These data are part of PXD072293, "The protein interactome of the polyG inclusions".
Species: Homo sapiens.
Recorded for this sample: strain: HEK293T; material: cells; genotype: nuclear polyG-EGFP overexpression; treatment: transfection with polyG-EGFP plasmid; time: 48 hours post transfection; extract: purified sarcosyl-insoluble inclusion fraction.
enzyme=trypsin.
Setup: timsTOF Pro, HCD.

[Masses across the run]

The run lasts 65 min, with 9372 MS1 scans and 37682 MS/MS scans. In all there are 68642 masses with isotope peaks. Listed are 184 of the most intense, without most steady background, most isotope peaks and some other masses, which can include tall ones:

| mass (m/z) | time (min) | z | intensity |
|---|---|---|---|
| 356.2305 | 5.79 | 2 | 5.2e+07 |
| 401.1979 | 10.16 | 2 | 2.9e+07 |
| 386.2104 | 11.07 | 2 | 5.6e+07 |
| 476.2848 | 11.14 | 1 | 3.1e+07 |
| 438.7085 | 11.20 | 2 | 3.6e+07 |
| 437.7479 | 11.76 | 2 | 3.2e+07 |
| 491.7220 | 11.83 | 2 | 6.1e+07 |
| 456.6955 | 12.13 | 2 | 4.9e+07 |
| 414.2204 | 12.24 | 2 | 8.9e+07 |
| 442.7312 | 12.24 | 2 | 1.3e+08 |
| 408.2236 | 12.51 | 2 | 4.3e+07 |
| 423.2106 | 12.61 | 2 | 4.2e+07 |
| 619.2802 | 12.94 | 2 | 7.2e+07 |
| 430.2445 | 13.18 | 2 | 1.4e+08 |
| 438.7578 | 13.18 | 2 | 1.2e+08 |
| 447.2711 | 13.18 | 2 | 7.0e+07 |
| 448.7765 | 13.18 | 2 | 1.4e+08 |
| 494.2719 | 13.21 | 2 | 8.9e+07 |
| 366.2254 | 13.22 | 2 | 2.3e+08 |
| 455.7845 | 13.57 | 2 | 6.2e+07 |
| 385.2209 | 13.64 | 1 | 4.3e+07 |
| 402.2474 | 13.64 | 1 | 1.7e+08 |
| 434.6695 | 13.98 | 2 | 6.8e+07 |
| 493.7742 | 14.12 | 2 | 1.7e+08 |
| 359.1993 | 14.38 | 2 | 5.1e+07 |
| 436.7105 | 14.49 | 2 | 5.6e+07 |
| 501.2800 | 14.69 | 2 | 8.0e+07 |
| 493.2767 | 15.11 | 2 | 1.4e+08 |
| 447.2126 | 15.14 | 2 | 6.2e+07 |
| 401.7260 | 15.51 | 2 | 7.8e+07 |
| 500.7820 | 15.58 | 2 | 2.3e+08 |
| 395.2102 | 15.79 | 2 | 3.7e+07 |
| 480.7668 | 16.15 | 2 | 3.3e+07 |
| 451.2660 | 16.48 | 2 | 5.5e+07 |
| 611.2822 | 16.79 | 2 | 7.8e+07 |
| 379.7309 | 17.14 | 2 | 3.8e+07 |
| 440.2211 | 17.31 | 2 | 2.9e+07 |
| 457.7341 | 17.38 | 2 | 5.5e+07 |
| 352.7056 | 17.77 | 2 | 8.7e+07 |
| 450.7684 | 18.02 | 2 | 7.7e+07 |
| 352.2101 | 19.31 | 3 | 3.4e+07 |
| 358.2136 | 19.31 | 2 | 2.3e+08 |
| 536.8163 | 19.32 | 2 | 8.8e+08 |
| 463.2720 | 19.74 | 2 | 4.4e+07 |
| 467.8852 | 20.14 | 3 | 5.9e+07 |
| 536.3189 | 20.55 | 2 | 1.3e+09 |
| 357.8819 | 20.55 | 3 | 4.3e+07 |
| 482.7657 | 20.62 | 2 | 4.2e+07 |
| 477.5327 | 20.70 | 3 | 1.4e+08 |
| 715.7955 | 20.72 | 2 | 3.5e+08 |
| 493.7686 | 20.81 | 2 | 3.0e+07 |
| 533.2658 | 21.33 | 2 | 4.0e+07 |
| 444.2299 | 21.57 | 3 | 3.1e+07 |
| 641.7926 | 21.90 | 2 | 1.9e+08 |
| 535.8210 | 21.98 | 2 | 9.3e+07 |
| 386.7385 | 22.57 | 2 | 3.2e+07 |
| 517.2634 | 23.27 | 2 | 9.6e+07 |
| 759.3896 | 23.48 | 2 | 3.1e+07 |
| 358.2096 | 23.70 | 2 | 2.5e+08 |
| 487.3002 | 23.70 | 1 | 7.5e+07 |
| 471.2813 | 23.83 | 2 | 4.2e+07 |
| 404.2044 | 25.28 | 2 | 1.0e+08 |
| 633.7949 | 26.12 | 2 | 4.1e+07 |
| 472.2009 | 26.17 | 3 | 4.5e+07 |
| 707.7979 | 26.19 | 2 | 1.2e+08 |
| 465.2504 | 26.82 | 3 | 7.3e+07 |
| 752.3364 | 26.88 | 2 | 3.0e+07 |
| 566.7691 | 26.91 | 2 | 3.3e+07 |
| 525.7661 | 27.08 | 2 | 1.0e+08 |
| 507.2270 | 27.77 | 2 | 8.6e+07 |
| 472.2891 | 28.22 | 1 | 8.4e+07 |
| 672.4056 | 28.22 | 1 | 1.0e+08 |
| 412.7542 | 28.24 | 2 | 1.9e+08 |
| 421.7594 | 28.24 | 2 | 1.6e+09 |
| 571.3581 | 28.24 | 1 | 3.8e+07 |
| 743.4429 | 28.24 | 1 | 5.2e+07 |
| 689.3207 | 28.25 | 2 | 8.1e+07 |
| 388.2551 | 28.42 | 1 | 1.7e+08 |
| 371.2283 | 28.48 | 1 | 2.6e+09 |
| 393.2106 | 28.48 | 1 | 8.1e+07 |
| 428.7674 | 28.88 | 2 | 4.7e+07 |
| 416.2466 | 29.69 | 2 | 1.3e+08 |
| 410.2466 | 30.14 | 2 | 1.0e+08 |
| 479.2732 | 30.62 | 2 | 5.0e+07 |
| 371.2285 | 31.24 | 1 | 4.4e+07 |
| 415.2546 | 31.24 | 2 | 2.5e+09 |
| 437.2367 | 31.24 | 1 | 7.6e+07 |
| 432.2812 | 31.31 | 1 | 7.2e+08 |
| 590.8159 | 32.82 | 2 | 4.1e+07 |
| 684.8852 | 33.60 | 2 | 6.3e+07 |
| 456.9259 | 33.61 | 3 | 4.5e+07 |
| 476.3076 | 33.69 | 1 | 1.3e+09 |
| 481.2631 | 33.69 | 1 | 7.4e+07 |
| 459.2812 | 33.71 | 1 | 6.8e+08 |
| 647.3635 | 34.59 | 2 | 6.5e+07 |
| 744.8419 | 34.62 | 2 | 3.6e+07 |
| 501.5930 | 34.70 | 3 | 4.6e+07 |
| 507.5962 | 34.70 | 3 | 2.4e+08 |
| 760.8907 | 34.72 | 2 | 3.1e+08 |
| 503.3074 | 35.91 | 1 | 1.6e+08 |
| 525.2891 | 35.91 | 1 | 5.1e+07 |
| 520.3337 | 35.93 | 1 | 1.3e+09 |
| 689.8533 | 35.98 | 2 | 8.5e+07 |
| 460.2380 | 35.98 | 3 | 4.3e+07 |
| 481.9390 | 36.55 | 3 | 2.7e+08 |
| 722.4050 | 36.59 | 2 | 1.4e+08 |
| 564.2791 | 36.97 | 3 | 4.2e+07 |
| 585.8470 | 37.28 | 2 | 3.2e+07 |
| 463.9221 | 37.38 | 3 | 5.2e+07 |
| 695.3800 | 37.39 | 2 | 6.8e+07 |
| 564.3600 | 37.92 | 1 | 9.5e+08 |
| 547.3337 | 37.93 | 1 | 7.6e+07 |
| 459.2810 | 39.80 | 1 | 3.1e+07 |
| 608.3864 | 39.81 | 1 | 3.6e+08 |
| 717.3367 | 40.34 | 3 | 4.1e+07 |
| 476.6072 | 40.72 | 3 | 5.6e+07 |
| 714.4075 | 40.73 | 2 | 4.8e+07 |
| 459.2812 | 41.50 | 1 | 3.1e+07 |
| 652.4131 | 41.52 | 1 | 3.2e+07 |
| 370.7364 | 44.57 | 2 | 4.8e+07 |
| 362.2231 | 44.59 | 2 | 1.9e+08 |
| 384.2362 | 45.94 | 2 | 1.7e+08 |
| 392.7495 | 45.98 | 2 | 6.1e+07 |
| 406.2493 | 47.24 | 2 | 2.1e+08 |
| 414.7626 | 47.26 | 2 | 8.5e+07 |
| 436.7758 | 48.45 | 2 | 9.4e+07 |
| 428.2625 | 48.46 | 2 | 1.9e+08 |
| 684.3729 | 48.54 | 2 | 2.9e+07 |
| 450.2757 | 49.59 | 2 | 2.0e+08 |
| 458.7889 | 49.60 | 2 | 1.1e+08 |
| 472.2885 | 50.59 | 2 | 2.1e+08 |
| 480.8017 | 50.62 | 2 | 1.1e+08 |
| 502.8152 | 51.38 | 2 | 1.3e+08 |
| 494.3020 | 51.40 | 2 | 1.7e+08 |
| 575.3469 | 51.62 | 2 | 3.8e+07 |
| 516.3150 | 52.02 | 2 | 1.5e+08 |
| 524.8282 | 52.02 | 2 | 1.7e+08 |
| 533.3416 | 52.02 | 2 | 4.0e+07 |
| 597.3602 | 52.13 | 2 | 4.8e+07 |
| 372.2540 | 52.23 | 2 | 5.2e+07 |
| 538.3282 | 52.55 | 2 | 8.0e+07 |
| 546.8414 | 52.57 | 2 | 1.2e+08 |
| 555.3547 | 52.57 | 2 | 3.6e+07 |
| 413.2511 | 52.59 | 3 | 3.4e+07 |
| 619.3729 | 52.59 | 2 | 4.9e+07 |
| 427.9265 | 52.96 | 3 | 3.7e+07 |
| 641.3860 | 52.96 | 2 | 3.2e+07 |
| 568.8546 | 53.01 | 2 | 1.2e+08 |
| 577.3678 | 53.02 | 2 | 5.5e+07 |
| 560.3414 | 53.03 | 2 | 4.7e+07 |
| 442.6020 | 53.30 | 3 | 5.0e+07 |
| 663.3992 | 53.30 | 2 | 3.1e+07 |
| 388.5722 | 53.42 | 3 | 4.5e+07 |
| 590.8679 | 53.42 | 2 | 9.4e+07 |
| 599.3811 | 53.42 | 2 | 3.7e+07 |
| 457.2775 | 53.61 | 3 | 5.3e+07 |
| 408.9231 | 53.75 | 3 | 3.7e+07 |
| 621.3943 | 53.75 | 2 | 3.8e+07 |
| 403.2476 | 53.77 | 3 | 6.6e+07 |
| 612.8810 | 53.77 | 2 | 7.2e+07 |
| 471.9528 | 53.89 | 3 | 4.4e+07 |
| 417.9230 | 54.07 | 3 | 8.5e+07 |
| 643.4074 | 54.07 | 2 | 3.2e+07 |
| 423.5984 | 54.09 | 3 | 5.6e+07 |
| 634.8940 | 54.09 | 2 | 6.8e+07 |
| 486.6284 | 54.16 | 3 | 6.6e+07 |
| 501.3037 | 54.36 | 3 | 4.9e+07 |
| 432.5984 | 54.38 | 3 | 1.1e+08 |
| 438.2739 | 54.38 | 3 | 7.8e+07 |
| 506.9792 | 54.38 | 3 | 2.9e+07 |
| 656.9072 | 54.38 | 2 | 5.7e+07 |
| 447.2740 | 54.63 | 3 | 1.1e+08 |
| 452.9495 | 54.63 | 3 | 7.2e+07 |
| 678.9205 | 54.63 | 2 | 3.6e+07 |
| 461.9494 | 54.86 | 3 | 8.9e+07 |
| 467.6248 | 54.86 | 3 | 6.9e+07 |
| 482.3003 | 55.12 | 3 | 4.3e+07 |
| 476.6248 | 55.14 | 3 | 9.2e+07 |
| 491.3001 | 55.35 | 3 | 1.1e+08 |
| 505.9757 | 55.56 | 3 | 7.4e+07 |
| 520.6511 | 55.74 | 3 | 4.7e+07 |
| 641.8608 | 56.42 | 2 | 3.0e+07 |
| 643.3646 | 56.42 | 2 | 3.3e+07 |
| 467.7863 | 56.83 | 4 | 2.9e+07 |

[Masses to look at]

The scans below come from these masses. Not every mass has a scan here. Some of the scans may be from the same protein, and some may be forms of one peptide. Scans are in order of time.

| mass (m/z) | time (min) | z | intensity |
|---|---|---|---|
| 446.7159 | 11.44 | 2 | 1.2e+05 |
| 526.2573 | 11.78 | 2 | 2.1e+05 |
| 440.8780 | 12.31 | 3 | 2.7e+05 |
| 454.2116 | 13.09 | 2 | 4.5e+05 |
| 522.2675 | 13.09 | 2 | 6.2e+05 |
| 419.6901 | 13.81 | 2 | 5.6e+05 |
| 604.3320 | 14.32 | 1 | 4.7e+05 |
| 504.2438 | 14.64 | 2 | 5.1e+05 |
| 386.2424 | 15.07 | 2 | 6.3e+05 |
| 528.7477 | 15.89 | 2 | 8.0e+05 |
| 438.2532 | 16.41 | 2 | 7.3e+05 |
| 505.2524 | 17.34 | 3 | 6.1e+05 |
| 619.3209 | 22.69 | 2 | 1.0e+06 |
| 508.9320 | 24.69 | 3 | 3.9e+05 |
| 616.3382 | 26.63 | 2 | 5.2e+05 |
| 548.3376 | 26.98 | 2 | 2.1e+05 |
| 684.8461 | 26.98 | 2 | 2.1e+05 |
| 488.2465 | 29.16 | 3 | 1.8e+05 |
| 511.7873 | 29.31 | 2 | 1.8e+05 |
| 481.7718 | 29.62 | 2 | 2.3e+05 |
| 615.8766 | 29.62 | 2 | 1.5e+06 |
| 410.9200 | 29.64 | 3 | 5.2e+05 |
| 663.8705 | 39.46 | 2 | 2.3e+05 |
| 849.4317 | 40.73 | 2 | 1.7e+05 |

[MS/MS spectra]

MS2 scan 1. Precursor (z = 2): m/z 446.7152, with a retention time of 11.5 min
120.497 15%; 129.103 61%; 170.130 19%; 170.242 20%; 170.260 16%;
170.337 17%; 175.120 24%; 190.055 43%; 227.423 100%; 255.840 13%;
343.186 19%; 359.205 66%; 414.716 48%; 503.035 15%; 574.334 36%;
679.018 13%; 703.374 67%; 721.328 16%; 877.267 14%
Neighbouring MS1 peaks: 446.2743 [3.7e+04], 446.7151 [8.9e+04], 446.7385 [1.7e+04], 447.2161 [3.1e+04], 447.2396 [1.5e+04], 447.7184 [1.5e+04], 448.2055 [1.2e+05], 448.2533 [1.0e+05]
Peak labels: y1 +R 175.120; y3 +PS 359.205; y5 +SK 574.334; y6 +E 703.374; b1 +[Acetyl]-M[Oxidation] 190.055; y6-H2O^2 343.186; precursor-CH4SO^2 414.716
Suggested sequence: [Acetyl]-M[Oxidation]ESKPSR - confident
Protein: E3 ubiquitin-protein ligase MARCHF7 (MARCHF7, Q9H992)

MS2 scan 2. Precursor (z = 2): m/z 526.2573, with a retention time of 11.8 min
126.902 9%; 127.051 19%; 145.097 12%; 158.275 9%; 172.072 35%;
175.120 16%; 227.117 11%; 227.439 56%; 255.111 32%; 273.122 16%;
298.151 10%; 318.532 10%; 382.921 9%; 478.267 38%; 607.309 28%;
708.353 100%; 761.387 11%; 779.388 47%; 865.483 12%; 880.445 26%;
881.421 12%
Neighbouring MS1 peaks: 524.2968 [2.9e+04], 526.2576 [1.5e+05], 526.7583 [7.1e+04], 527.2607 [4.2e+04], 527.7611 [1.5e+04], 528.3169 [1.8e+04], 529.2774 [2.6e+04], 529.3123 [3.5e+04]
Peak labels: y1 +R 175.120; y4 +TTT 478.267; y5 +E 607.309; y6 +T 708.353; y7 +A 779.388; y8 +T 880.445; b2 +GN 172.072; b3 +T 273.122; y7-H2O 761.387; b3-H2O 255.111
Suggested sequence: GNTATETTTR - confident
Protein: Smoothelin (SMTN, P53814)

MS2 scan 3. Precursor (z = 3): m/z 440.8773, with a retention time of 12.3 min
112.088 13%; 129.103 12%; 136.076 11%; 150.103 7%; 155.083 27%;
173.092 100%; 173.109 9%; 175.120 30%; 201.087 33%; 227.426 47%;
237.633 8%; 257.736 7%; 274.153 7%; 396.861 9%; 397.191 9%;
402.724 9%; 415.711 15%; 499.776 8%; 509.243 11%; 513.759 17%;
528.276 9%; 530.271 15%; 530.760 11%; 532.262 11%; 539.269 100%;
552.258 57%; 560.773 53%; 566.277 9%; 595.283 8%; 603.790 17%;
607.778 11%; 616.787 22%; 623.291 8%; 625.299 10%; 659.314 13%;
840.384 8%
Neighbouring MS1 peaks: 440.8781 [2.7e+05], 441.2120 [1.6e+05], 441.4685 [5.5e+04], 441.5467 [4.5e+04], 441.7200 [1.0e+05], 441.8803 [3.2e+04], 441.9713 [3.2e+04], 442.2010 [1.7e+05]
Peak labels: y1 +R 175.120; y4^2 +ESR 274.153; y8^2 532.262; y9^2 +G 560.773; y10^2 +E 625.299; b2 +AE 201.087; y4-NH3 530.271; y5-NH3 659.314; y6-NH3^2 415.711; y9-NH3^2 552.258; y10-NH3^2 616.787; a2 173.092; imm. R-NH3 112.088
Suggested sequence: AEGSEK[Carbamyl]EESRR - likely
Protein: Leucine-rich repeat-containing protein 47 (LRRC47, Q8N1G4), if the peptide is right

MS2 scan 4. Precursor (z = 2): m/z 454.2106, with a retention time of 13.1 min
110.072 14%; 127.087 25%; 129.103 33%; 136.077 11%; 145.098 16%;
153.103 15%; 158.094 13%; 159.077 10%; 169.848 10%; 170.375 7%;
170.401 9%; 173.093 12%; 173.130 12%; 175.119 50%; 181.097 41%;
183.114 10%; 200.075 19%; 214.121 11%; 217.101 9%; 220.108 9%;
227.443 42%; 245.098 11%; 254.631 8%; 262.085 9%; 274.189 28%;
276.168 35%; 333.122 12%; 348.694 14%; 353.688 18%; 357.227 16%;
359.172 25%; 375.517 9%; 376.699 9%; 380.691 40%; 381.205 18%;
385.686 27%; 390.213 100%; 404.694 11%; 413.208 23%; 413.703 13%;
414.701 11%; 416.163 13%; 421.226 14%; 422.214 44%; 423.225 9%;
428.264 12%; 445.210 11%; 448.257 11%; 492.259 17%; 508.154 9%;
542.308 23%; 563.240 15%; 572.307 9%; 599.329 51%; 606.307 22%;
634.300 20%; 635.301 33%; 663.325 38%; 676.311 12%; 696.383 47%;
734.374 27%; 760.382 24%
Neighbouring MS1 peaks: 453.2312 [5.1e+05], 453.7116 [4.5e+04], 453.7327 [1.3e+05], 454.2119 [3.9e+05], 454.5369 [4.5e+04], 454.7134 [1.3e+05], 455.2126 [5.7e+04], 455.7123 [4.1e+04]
Peak labels: y1 +R 175.119; y2 +V 274.189; y3 +M[Oxidation] 421.226; y4 +A 492.259; y5 +N 606.307; y6 +G 663.325; y7 +P 760.382; y7^2 380.691; b2 +M[Oxidation]P 245.098; b4 +GN 416.163; y1-NH3 158.094; y3-CH4SO 357.227; y4-CH4SO 428.264; y5-CH4SO 542.308; y6-CH4SO 599.329; y7-CH4SO 696.383; y7-CH4SO^2 348.694; b2-CH4SO 181.097; a2 217.101; precursor-CH4SO^2 422.214; precursor-H2O^2 445.210; int(NAM[Oxidation]) 333.122
Suggested sequence: M[Oxidation]PGNAM[Oxidation]VR - confident
Protein: Sentrin-specific protease 3 (SENP3, Q9H4L4)

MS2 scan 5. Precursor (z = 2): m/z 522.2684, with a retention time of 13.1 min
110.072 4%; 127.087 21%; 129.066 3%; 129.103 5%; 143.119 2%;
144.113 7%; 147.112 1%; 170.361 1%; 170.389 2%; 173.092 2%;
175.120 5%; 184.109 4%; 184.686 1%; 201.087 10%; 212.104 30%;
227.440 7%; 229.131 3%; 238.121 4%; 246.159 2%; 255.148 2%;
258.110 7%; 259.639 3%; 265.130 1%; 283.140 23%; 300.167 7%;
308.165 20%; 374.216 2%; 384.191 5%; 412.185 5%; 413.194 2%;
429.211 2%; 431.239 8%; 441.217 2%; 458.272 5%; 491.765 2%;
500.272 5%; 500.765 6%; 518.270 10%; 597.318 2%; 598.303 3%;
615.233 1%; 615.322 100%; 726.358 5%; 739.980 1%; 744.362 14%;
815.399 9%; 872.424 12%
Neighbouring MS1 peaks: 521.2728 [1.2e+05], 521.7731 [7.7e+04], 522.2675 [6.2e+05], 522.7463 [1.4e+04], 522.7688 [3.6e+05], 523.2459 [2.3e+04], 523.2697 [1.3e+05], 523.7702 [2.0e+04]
Peak labels: y1 +R 175.120; y2 +A 246.159; y4 +GA 374.216; y5 +G 431.239; y6 +S 518.270; y6^2 259.639; y7 +P 615.322; y7^2 308.165; y8 +E 744.362; y9 +A 815.399; y10 +G 872.424; b2 +K[Carbamyl]G 229.131; b3 +A 300.167; b4 +E 429.211; y7-H2O 597.318; y8-H2O 726.358; b2-NH3 212.104; b3-NH3 283.140; b4-NH3 412.185; a1 144.113; int(GA) 129.066; int(AE-CO) 173.092; int(AE) 201.087; int(GAE) 258.110
Suggested sequence: K[Carbamyl]GAEPSGGAAR - likely / [Carbamyl]-KGAEPSGGAAR - unlikely
Too few site-determining ions to place the modification firmly.
Protein: Ubiquitin-conjugating enzyme E2 C (UBE2C, O00762)

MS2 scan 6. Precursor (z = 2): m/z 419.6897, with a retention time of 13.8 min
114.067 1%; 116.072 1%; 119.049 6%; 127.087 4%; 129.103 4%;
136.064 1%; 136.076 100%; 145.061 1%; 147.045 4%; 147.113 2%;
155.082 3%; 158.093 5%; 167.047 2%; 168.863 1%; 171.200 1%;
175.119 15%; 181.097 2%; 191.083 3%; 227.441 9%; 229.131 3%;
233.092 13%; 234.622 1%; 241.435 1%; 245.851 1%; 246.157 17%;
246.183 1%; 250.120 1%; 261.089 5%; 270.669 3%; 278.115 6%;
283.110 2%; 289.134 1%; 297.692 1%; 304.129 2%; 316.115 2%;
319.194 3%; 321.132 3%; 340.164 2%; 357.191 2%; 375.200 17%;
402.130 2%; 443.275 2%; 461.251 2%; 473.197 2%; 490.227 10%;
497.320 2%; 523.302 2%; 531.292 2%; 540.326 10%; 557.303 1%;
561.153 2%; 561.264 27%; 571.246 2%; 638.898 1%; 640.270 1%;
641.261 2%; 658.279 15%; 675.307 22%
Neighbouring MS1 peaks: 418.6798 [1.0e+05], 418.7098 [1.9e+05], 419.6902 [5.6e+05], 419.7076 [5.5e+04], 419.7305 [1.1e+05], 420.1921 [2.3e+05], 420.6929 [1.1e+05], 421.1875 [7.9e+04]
Peak labels: y1 +R 175.119; y2 +A 246.157; y3 +E 375.200; y4 +D 490.227; y5 +A 561.264; y6 +N 675.307; b2 +YN 278.115; y1-NH3 158.093; y2-NH3 229.131; y3-H2O 357.191; y4-NH3 473.197; y6-NH3 658.279; b2-NH3 261.089; a2 250.120; int(ADE) 316.115; imm. Y 136.076
Suggested sequence: YNADEAR - confident
Protein: Eukaryotic translation initiation factor 1A, Y-chromosomal (EIF1AY, O14602) (or a close relative)

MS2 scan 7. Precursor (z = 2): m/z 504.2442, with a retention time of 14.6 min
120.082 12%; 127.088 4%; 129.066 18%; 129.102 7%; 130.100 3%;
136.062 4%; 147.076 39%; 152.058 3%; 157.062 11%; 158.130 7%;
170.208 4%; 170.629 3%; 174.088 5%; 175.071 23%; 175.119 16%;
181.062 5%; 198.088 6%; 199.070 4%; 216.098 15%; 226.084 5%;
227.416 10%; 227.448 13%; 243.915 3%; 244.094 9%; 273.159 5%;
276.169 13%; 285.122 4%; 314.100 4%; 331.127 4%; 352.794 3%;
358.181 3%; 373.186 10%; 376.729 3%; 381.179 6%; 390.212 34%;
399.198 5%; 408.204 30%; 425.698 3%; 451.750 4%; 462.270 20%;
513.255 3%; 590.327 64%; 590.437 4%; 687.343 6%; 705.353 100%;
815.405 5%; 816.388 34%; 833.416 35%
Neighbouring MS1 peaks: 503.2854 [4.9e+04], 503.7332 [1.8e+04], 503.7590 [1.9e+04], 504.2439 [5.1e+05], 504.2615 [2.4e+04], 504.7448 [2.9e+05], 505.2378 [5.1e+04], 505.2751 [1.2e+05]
Peak labels: y1 +R 175.119; y2 +T 276.169; y3 +N 390.212; y5 +SL 590.327; y6 +D 705.353; y7 +Q 833.416; b2 +SS 175.071; y3-NH3 373.186; y6-H2O 687.343; y7-H2O 815.405; y7-NH3 816.388; y7-H2O^2 408.204; b2-H2O 157.062; b3-H2O 285.122; a2 147.076; int(SQ-H2O) 198.088; int(SQ) 216.098; int(QD) 244.094; int(SQD) 331.127
Suggested sequence: SSQDSLNTR - confident
Protein: E3 ubiquitin-protein ligase MARCHF7 (MARCHF7, Q9H992)

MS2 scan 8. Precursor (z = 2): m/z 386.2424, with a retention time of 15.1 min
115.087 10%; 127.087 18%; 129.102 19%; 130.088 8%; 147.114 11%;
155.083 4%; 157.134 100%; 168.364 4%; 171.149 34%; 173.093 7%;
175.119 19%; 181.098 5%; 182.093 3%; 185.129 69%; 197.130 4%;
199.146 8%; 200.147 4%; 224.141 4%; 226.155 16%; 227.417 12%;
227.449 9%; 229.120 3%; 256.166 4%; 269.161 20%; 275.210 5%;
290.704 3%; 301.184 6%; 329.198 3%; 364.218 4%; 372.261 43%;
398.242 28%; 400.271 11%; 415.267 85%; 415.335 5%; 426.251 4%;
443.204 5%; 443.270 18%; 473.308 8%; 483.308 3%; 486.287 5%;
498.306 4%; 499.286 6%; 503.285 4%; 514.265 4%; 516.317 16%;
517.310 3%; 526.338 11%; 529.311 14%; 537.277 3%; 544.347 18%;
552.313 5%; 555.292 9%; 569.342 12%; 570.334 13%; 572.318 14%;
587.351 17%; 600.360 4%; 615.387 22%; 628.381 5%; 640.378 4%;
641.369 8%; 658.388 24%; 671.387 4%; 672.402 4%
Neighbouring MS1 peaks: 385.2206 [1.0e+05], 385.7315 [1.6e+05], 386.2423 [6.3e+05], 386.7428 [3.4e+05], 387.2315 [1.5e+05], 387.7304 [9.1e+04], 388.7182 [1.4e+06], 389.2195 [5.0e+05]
Peak labels: y1 +K 147.114; y3 +PK[Carbamyl] 415.267; y4 +T 516.317; y5 +A 587.351; y6 +A 658.388; b2 +LA 185.129; b3 +A 256.166; y1-H2O 129.102; y1-NH3 130.088; y2-NH3 301.184; y3-NH3 398.242; y4-H2O 498.306; y4-NH3 499.286; y5-H2O 569.342; y5-NH3 570.334; y6-H2O 640.378; y6-NH3 641.369; a2 157.134; int(AT-H2O) 155.083; int(AT) 173.093; int(PK[Carbamyl]) 269.161
Suggested sequence: LAATPK[Carbamyl]K - probable
Protein: Histone H1.0 (H1-0, P07305)

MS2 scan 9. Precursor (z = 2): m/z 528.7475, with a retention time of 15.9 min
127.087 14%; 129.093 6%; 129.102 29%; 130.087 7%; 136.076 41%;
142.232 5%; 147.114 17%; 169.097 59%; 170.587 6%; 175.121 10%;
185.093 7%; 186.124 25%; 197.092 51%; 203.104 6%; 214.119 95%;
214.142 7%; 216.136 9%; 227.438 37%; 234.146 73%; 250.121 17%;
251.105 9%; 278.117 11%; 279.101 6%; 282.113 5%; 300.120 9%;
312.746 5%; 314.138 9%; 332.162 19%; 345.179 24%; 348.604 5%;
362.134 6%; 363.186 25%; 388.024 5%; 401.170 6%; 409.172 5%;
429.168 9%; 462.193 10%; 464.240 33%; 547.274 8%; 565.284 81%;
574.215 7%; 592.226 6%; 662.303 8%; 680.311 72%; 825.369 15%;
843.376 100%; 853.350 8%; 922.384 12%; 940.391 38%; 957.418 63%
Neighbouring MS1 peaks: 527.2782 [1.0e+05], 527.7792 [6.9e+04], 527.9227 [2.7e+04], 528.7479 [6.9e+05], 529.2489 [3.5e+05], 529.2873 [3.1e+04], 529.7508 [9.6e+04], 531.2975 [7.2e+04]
Peak labels: y1 +K 147.114; y2 +S 234.146; y3 +E 363.186; y4 +T 464.240; y5 +T 565.284; y6 +D 680.311; y7 +Y 843.376; y8 +N 957.418; b2 +VN 214.119; y1-H2O 129.102; y1-NH3 130.087; y2-H2O 216.136; y3-H2O 345.179; y5-H2O 547.274; y6-H2O 662.303; y7-H2O 825.369; y8-NH3 940.391; b2-NH3 197.092; a2 186.124; int(TT-H2O) 185.093; int(TT) 203.104; int(NY-CO) 250.121; int(YD-CO) 251.105; int(NY) 278.117; int(YD) 279.101; imm. Y 136.076
Suggested sequence: VNYDTTESK - confident
Protein: U1 small nuclear ribonucleoprotein 70 kDa (SNRNP70, P08621)

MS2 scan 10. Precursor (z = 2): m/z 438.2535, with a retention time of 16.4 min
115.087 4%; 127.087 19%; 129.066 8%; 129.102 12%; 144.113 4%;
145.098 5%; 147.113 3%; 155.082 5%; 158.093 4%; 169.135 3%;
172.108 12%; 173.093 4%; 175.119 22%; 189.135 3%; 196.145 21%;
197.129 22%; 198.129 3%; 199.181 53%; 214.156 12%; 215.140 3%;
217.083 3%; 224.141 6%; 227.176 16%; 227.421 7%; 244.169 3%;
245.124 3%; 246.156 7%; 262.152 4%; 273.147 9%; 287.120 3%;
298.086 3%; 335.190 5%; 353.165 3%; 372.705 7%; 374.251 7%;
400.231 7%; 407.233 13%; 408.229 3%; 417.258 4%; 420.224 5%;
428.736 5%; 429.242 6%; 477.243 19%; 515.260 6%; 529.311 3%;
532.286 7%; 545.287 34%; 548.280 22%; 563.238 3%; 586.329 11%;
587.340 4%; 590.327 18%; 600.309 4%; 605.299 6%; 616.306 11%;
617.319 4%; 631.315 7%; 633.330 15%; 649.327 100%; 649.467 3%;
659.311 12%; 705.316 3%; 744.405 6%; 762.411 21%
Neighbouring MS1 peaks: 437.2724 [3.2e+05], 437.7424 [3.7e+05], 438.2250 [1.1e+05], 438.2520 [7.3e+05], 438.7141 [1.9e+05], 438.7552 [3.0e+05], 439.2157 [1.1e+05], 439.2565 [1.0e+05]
Peak labels: y1 +R 175.119; y2 +S 262.152; y4 +SQ 477.243; y5 +A 548.280; y6 +T 649.327; y7 +L 762.411; b2 +IL 227.176; y1-NH3 158.093; y2-NH3 245.124; y6-H2O 631.315; y7-H2O 744.405; y7-H2O^2 372.705; a2 199.181; precursor-H2O^2 429.242; int(TA-CO) 145.098; int(TA-H2O) 155.082; int(TA) 173.093; int(LT-H2O) 197.129; int(LT) 215.140
Suggested sequence: ILTASQSR - confident
Protein: E3 ubiquitin-protein ligase MARCHF7 (MARCHF7, Q9H992)

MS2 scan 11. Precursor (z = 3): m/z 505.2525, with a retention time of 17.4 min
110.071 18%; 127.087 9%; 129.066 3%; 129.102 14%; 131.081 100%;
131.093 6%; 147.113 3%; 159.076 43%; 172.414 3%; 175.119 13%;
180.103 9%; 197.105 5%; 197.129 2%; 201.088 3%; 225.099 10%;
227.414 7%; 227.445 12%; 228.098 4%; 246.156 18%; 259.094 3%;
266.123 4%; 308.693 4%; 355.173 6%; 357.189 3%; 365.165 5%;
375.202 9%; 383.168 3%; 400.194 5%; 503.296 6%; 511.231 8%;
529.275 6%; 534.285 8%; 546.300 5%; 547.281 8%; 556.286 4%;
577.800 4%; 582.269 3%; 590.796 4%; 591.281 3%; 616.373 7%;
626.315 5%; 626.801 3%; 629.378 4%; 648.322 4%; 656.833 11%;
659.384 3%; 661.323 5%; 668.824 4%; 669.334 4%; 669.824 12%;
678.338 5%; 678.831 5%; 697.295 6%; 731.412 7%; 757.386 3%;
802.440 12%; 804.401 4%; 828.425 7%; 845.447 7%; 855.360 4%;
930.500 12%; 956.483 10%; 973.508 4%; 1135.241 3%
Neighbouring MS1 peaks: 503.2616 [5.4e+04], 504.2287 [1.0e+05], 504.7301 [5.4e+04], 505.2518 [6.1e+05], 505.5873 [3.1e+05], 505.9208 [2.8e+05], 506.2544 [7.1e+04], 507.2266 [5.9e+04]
Peak labels: no assignments
Suggested sequence: unassigned

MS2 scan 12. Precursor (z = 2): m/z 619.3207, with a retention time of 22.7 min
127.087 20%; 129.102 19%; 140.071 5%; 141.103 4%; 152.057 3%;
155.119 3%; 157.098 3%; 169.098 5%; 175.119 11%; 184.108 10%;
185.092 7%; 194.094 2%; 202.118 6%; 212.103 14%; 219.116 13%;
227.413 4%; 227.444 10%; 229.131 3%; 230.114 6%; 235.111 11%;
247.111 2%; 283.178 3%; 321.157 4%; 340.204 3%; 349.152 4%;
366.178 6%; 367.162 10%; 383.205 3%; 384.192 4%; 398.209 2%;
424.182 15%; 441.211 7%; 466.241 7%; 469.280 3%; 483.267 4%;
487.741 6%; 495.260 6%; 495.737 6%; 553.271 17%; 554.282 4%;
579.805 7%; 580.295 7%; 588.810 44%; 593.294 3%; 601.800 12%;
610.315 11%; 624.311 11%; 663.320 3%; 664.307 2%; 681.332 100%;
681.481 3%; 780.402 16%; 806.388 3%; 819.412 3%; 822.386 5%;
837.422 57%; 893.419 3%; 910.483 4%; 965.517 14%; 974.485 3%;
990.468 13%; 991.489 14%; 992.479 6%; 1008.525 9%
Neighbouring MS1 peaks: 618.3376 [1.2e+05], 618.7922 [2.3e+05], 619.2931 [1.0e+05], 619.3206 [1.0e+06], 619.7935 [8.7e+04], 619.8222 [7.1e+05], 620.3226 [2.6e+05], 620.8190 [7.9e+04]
Peak labels: y1 +R 175.119; y4 +GSF 466.241; y5 +S 553.271; y6 +A 624.311; y7 +G 681.332; y8 +V 780.402; y9 +G 837.422; y10 +K[Carbamyl] 1008.525; b2 +QT 230.114; y7-H2O 663.320; y7-NH3 664.307; y9-H2O 819.412; y10-NH3 991.489; b2-H2O 212.103; b3-H2O 383.205; b3-NH3 384.192; b4-NH3 441.211; a2 202.118; precursor-H2O^2 610.315; int(GV-CO) 129.102; int(GV) 157.098; int(K[Carbamyl]G) 229.131
Suggested sequence: QTK[Carbamyl]GVGASGSFR - probable
Protein: Histone H1.0 (H1-0, P07305)

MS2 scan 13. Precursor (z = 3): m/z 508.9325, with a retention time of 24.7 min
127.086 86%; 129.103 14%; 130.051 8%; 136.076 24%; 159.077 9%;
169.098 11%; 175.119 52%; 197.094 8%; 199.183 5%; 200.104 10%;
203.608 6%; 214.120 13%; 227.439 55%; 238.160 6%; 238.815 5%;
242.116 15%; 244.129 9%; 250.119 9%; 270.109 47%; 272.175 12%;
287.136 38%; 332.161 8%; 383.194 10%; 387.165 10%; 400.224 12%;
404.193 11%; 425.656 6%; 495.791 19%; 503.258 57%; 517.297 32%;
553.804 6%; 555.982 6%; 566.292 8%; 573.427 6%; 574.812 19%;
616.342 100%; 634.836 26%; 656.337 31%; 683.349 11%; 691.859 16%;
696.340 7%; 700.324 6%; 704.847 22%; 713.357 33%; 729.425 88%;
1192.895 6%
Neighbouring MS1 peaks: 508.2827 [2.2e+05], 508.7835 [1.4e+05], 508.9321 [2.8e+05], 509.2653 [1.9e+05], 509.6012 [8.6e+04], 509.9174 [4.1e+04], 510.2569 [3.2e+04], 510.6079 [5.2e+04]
Peak labels: y1 +R 175.119; y8^2 517.297; y9^2 +D 574.812; y10^2 +Y 656.337; y11^2 +N 713.357; b2 +VN 214.120; y9-NH3^2 566.292; y11-NH3^2 704.847; b2-NH3 197.094; precursor-NH3^3 503.258; imm. Y 136.076
Suggested sequence: VNYDTTESK[Carbamyl]LRR - unlikely
Protein: U1 small nuclear ribonucleoprotein 70 kDa (SNRNP70, P08621), if the peptide is right

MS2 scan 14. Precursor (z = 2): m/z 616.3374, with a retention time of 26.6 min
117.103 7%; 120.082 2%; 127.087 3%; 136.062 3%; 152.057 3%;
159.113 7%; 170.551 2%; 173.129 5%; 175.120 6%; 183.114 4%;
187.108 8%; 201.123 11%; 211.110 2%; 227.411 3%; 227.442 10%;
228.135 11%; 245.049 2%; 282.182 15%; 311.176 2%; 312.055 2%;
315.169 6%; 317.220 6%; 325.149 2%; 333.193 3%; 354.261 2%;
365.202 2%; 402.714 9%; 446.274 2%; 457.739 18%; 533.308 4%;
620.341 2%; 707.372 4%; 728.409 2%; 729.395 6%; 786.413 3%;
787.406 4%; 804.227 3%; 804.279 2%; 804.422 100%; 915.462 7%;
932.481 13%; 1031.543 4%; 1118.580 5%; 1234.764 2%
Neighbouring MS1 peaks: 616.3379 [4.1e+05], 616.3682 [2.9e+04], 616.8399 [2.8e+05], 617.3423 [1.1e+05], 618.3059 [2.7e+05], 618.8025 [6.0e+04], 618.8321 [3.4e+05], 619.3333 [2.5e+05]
Peak labels: y1 +R 175.120; y3 +SA 333.193; y4 +L 446.274; y5 +S 533.308; y6 +S 620.341; y7 +S 707.372; y8 +P 804.422; y8^2 402.714; y9 +Q 932.481; y10 +V 1031.543; y11 +S 1118.580; b2 +IS 201.123; b8 786.413; y8-NH3 787.406; y9-NH3 915.462; y9-H2O^2 457.739; b2-H2O 183.114; b3-H2O 282.182; a2 173.129; int(SV-CO) 159.113; int(SV) 187.108; int(VQ) 228.135; int(SVQ) 315.169
Suggested sequence: ISVQPSSSLSAR - confident
Protein: E3 ubiquitin-protein ligase MARCHF7 (MARCHF7, Q9H992)

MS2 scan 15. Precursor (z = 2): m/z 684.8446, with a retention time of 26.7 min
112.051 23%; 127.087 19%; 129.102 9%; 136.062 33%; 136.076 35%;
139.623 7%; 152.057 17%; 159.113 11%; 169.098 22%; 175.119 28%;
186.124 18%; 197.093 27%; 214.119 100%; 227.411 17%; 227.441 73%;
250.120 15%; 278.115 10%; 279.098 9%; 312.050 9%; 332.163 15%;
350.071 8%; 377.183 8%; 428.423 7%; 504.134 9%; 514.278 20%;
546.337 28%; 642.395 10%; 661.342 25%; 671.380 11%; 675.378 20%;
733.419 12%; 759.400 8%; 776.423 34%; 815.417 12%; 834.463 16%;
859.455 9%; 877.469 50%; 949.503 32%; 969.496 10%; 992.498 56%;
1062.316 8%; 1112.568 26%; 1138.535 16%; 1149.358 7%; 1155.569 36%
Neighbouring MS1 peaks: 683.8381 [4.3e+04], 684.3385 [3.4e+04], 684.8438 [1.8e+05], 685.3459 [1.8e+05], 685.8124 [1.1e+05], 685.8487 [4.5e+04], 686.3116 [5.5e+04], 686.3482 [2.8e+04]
Compared with scan 9, this peptide measures about 312.19 Da heavier. Shared peaks include that scan's b2. Shifted by that mass: scan 9's y2 to 546.337 (y4 here), y3 to 675.378 (y5 here), y4 to 776.423 (y6 here), y5 to 877.469 (y7 here), y6 to 992.498 (y8 here).
Peak labels: y1 +R 175.119; y4 +SK[Carbamyl]L 546.337; y5 +E 675.378; y6 +T 776.423; y7 +T 877.469; y8 +D 992.498; y9 +Y 1155.569; b2 +VN 214.119; b3 +Y 377.183; y6-NH3 759.400; y7-H2O 859.455; y9-NH3 1138.535; b2-NH3 197.093; a2 186.124; int(NY-CO) 250.120; int(NY) 278.115; int(YD) 279.098; imm. Y 136.076
Suggested sequence: VNYDTTESK[Carbamyl]LR - probable
Protein: U1 small nuclear ribonucleoprotein 70 kDa (SNRNP70, P08621)

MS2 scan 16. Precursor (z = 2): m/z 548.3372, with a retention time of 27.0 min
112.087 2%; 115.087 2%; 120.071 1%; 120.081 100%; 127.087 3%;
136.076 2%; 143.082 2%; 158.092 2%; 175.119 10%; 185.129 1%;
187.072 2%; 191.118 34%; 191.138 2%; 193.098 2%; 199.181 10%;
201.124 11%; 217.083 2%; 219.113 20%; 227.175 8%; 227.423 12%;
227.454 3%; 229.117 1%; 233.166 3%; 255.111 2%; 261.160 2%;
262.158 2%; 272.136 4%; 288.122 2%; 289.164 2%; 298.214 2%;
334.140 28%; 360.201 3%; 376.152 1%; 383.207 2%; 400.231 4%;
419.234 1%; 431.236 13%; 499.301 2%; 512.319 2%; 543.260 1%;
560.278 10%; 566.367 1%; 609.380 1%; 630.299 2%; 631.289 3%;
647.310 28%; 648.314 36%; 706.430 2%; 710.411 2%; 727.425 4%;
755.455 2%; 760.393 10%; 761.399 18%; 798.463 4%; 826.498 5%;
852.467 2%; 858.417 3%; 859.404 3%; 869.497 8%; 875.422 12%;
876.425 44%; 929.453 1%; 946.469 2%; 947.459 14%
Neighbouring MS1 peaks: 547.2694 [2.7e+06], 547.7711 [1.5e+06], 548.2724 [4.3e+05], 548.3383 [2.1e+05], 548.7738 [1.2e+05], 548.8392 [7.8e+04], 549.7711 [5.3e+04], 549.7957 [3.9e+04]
Peak labels: y1 +R 175.119; y3 +PQ 400.231; y4 +V 499.301; y6 +GK[Carbamyl] 727.425; y7 +A 798.463; y8 +A 869.497; b2 +LL 227.175; b3 +A 298.214; y1-NH3 158.092; y3-NH3 383.207; y8-NH3 852.467; a2 199.181; imm. R-NH3 112.087
Suggested sequence: LLAAGK[Carbamyl]VPQR - possible
Protein: Plectin (PLEC, Q15149), if the peptide is right

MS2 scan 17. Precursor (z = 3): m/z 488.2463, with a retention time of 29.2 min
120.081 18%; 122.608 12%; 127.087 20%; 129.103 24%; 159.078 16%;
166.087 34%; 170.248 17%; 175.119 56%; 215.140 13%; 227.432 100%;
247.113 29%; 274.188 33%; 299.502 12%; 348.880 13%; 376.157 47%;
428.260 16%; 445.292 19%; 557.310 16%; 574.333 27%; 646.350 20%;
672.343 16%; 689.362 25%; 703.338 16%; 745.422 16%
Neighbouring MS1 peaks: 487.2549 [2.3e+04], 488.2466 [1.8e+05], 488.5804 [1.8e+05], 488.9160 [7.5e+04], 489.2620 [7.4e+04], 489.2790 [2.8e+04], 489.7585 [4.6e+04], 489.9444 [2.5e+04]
Peak labels: y1 +R 175.119; y2 +V 274.188; y3 +K[Carbamyl] 445.292; y4 +E 574.333; y5 +D 689.362; b2 +VM[Oxidation] 247.113; b3 +E 376.157; b6 +IVD 703.338; y3-NH3 428.260; y4-NH3 557.310; y5-NH3 672.343
Suggested sequence: VM[Oxidation]EIVDADEK[Carbamyl]VR - probable
Protein: FACT complex subunit SPT16 (SUPT16H, Q9Y5B9)

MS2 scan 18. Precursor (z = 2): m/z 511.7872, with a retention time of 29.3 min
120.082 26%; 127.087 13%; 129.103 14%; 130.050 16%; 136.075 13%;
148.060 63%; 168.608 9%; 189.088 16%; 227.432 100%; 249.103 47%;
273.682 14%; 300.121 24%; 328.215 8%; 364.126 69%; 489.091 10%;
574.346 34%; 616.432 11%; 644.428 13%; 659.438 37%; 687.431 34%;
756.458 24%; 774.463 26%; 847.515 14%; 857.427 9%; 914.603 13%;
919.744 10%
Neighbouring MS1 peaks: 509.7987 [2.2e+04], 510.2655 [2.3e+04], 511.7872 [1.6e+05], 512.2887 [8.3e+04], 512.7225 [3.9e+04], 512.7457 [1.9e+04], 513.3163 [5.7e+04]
Peak labels: y1 +E 148.060; b4 574.346; b5 +L 687.431; b6 +S 774.463; y1-H2O 130.050; b6-H2O 756.458; a5 659.438; imm. F 120.082
Suggested sequence: K[Carbamyl]RVFLSTE - probable
Protein: U3 small nucleolar ribonucleoprotein protein IMP4 (IMP4, Q96G21)

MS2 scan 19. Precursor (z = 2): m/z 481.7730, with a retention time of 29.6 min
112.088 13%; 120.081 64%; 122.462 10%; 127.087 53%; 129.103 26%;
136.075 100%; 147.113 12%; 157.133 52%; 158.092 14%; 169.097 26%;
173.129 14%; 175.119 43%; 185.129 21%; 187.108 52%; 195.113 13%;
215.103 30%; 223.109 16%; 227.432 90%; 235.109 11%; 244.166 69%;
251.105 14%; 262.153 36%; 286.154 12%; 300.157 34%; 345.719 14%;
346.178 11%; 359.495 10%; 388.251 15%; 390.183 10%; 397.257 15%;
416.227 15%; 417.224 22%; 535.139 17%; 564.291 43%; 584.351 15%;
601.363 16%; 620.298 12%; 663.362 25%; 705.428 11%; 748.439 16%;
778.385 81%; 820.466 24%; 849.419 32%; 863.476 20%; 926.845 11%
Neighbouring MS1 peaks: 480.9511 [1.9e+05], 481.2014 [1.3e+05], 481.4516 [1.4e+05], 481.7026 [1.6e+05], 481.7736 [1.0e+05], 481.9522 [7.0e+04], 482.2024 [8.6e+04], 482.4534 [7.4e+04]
Peak labels: y1 +K 147.113; y2 +P 244.166; y5 +SK[Carbamyl]V 601.363; y6 +F 748.439; y7 +D 863.476; b2 +VD 215.103; b5 +FSK[Carbamyl] 620.298; y1-H2O 129.103; y5-NH3 584.351; a2 187.108; imm. F 120.081
Suggested sequence: VDFSK[Carbamyl]VPK - probable
Protein: Acetyl-CoA acetyltransferase, mitochondrial (ACAT1, P24752)

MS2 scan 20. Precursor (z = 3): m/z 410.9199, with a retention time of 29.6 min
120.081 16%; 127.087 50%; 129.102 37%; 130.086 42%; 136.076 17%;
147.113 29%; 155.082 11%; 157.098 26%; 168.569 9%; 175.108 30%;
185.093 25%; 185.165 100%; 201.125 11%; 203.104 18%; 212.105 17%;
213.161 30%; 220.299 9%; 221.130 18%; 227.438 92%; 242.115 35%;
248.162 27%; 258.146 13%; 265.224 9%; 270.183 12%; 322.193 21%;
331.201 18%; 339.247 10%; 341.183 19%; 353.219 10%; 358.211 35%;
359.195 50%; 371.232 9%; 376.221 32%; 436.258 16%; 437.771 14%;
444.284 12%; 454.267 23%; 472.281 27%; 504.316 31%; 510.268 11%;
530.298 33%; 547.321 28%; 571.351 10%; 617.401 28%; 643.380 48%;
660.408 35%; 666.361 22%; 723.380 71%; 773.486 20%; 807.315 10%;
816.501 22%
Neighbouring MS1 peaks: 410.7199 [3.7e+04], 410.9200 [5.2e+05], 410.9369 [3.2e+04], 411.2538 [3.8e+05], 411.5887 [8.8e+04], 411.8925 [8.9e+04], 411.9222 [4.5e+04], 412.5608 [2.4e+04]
Peak labels: y1 +K 147.113; y2 +T 248.162; y3 +Q 376.221; y4 +K[Carbamyl] 547.321; y5 +L 660.408; y7 +GV 816.501; b2 +LV 213.161; b5 +TTG 472.281; b6 +V 571.351; y1-H2O 129.102; y1-NH3 130.086; y3-H2O 358.211; y3-NH3 359.195; y4-NH3 530.298; y5-NH3 643.380; y5-NH3^2 322.193; y6-H2O^2 371.232; b5-H2O 454.267; a2 185.165; a5 444.284; int(GV) 157.098; int(TT-CO) 175.108; int(TT-H2O) 185.093; int(VT) 201.125; int(TT) 203.104; int(TGV) 258.146; int(GVL) 270.183
Suggested sequence: LVTTGVLK[Carbamyl]QTK - probable
Protein: Histone H1.0 (H1-0, P07305)

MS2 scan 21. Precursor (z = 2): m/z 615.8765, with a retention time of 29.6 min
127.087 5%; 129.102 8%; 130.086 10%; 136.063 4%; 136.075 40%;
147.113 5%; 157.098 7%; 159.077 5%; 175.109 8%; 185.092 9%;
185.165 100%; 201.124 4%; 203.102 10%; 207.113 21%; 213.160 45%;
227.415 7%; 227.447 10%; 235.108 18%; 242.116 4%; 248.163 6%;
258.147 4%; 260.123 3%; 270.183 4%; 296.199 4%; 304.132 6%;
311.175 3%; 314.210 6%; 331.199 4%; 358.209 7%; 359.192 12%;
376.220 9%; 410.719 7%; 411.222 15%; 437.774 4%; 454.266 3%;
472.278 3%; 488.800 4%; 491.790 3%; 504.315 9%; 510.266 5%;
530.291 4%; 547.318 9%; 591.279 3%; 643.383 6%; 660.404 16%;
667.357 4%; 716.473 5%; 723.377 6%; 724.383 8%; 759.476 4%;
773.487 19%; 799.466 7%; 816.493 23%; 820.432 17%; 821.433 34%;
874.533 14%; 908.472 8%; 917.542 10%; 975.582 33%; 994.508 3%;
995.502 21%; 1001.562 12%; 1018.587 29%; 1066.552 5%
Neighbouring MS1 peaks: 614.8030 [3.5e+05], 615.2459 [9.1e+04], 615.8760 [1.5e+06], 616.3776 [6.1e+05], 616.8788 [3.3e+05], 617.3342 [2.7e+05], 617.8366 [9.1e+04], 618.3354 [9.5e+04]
Same neutral mass as scan 20, at another charge and at about the same time. Recurring here: that scan's b2, b5, y1, y2, y3, y4, y5 and y7.
Peak labels: y1 +K 147.113; y2 +T 248.163; y3 +Q 376.220; y4 +K[Carbamyl] 547.318; y5 +L 660.404; y6 +V 759.476; y7 +G 816.493; y8 +T 917.542; y9 +T 1018.587; b2 +LV 213.160; b3 +T 314.210; b5 +TG 472.278; y1-H2O 129.102; y1-NH3 130.086; y3-H2O 358.209; y3-NH3 359.192; y4-NH3 530.291; y5-NH3 643.383; y7-NH3 799.466; y9-NH3 1001.562; b3-H2O 296.199; b5-H2O 454.266; a2 185.165; int(GV) 157.098; int(TG) 159.077; int(TT-CO) 175.109; int(TT-H2O) 185.092; int(VT) 201.124; int(TT) 203.102; int(TTG-H2O) 242.116; int(TGV) 258.147; int(TTG) 260.123; int(GVL) 270.183
Suggested sequence: LVTTGVLK[Carbamyl]QTK - probable
Protein: Histone H1.0 (H1-0, P07305)

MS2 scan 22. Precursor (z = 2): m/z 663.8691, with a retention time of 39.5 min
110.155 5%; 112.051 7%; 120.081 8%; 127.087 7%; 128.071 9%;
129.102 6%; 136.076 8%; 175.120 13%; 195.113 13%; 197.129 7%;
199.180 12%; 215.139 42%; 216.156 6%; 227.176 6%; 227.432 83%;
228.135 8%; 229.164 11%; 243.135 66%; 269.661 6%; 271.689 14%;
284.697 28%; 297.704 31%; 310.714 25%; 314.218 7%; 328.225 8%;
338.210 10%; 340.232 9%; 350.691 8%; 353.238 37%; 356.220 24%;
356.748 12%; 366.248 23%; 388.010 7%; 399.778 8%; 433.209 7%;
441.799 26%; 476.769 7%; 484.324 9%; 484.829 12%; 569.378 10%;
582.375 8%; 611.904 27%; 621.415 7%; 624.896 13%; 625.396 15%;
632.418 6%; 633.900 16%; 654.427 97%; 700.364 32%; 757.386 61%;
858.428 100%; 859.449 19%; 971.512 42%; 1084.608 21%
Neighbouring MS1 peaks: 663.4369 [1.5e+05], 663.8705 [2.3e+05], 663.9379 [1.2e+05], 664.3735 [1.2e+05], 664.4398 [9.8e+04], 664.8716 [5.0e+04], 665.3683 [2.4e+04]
Peak labels: y1 +R 175.120; y3 +EE 433.209; y6 +PGL 700.364; y6^2 350.691; y7 +G 757.386; y8 +T 858.428; y9 +L 971.512; y10 +L 1084.608; b2 +EL 243.135; b3 +L 356.220; b3-H2O 338.210; a2 215.139; a3 328.225
Suggested sequence: ELLLTGPGLEER - confident
Protein: Leucine-rich repeat-containing protein 47 (LRRC47, Q8N1G4)

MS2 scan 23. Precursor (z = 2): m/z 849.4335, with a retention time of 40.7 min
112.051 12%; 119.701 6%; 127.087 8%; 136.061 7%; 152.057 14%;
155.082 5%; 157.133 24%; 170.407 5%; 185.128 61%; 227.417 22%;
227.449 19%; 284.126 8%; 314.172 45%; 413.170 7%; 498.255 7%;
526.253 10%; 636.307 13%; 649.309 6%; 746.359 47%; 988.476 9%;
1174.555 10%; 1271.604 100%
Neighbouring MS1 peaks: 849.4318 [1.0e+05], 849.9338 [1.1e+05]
Peak labels: y6 649.309; y7 +P 746.359; y9 +EL 988.476; y11 +GE 1174.555; y12 +P 1271.604; y12^2 636.307; b2 +AL 185.128; b3 +E 314.172; a2 157.133; int(PG-CO) 127.087; int(PG) 155.082; int(PGE) 284.126; int(PGEE) 413.170; int(PGEEL) 526.253
Suggested sequence: ALEIPGEELPGVC[Carbamidomethyl]SAR - probable
Protein: NADPH:adrenodoxin oxidoreductase, mitochondrial (FDXR, P22570)

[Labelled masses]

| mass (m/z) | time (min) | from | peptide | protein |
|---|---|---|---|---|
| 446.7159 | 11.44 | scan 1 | [Acetyl]-M[Oxidation]ESKPSR | MARCHF7 |
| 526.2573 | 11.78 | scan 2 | GNTATETTTR | SMTN |
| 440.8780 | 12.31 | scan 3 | AEGSEK[Carbamyl]EESRR (uncertain) | LRRC47, if the peptide is right |
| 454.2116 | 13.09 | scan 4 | M[Oxidation]PGNAM[Oxidation]VR | SENP3 |
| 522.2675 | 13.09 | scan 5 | K[Carbamyl]GAEPSGGAAR (site uncertain) | UBE2C |
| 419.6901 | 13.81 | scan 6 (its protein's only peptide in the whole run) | YNADEAR | EIF1AY (or a close relative) (rests on one peptide) |
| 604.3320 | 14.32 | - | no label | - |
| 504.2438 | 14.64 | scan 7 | SSQDSLNTR | MARCHF7 |
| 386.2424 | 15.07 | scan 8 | LAATPK[Carbamyl]K | H1-0 |
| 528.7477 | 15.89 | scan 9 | VNYDTTESK | SNRNP70 |
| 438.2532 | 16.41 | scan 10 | ILTASQSR | MARCHF7 |
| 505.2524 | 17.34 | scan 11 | no label | - |
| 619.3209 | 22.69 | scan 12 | QTK[Carbamyl]GVGASGSFR | H1-0 |
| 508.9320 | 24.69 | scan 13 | VNYDTTESK[Carbamyl]LRR (only a guess) | SNRNP70, if the peptide is right |
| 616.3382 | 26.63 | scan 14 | ISVQPSSSLSAR | MARCHF7 |
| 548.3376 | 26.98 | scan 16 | LLAAGK[Carbamyl]VPQR (only a guess) | PLEC, if the peptide is right |
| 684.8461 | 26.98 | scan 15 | VNYDTTESK[Carbamyl]LR | SNRNP70 |
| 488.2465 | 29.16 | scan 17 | VM[Oxidation]EIVDADEK[Carbamyl]VR | SUPT16H |
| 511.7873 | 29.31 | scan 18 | K[Carbamyl]RVFLSTE | IMP4 |
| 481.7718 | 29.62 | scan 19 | VDFSK[Carbamyl]VPK | ACAT1 |
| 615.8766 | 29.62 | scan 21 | LVTTGVLK[Carbamyl]QTK | H1-0 |
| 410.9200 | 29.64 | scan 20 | LVTTGVLK[Carbamyl]QTK | H1-0 |
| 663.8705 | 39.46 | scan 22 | ELLLTGPGLEER | LRRC47 |
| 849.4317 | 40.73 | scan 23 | ALEIPGEELPGVC[Carbamidomethyl]SAR | FDXR |

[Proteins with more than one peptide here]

- Scans 1, 7, 10 and 14: 4 peptides of E3 ubiquitin-protein ligase MARCHF7 (MARCHF7, Q9H992). These scans cover residues 1-7, 12-23, 299-307 and 320-327 of its 704 residues.
- Scans 8, 12, 20 and 21: 3 peptides of Histone H1.0 (H1-0, P07305). These scans cover residues 75-94 and 150-156 of its 194 residues.
- Scans 9 and 15: 2 peptides of U1 small nuclear ribonucleoprotein 70 kDa (SNRNP70, P08621). These scans cover residues 110-120 of its 437 residues. Scan 13 may belong here too.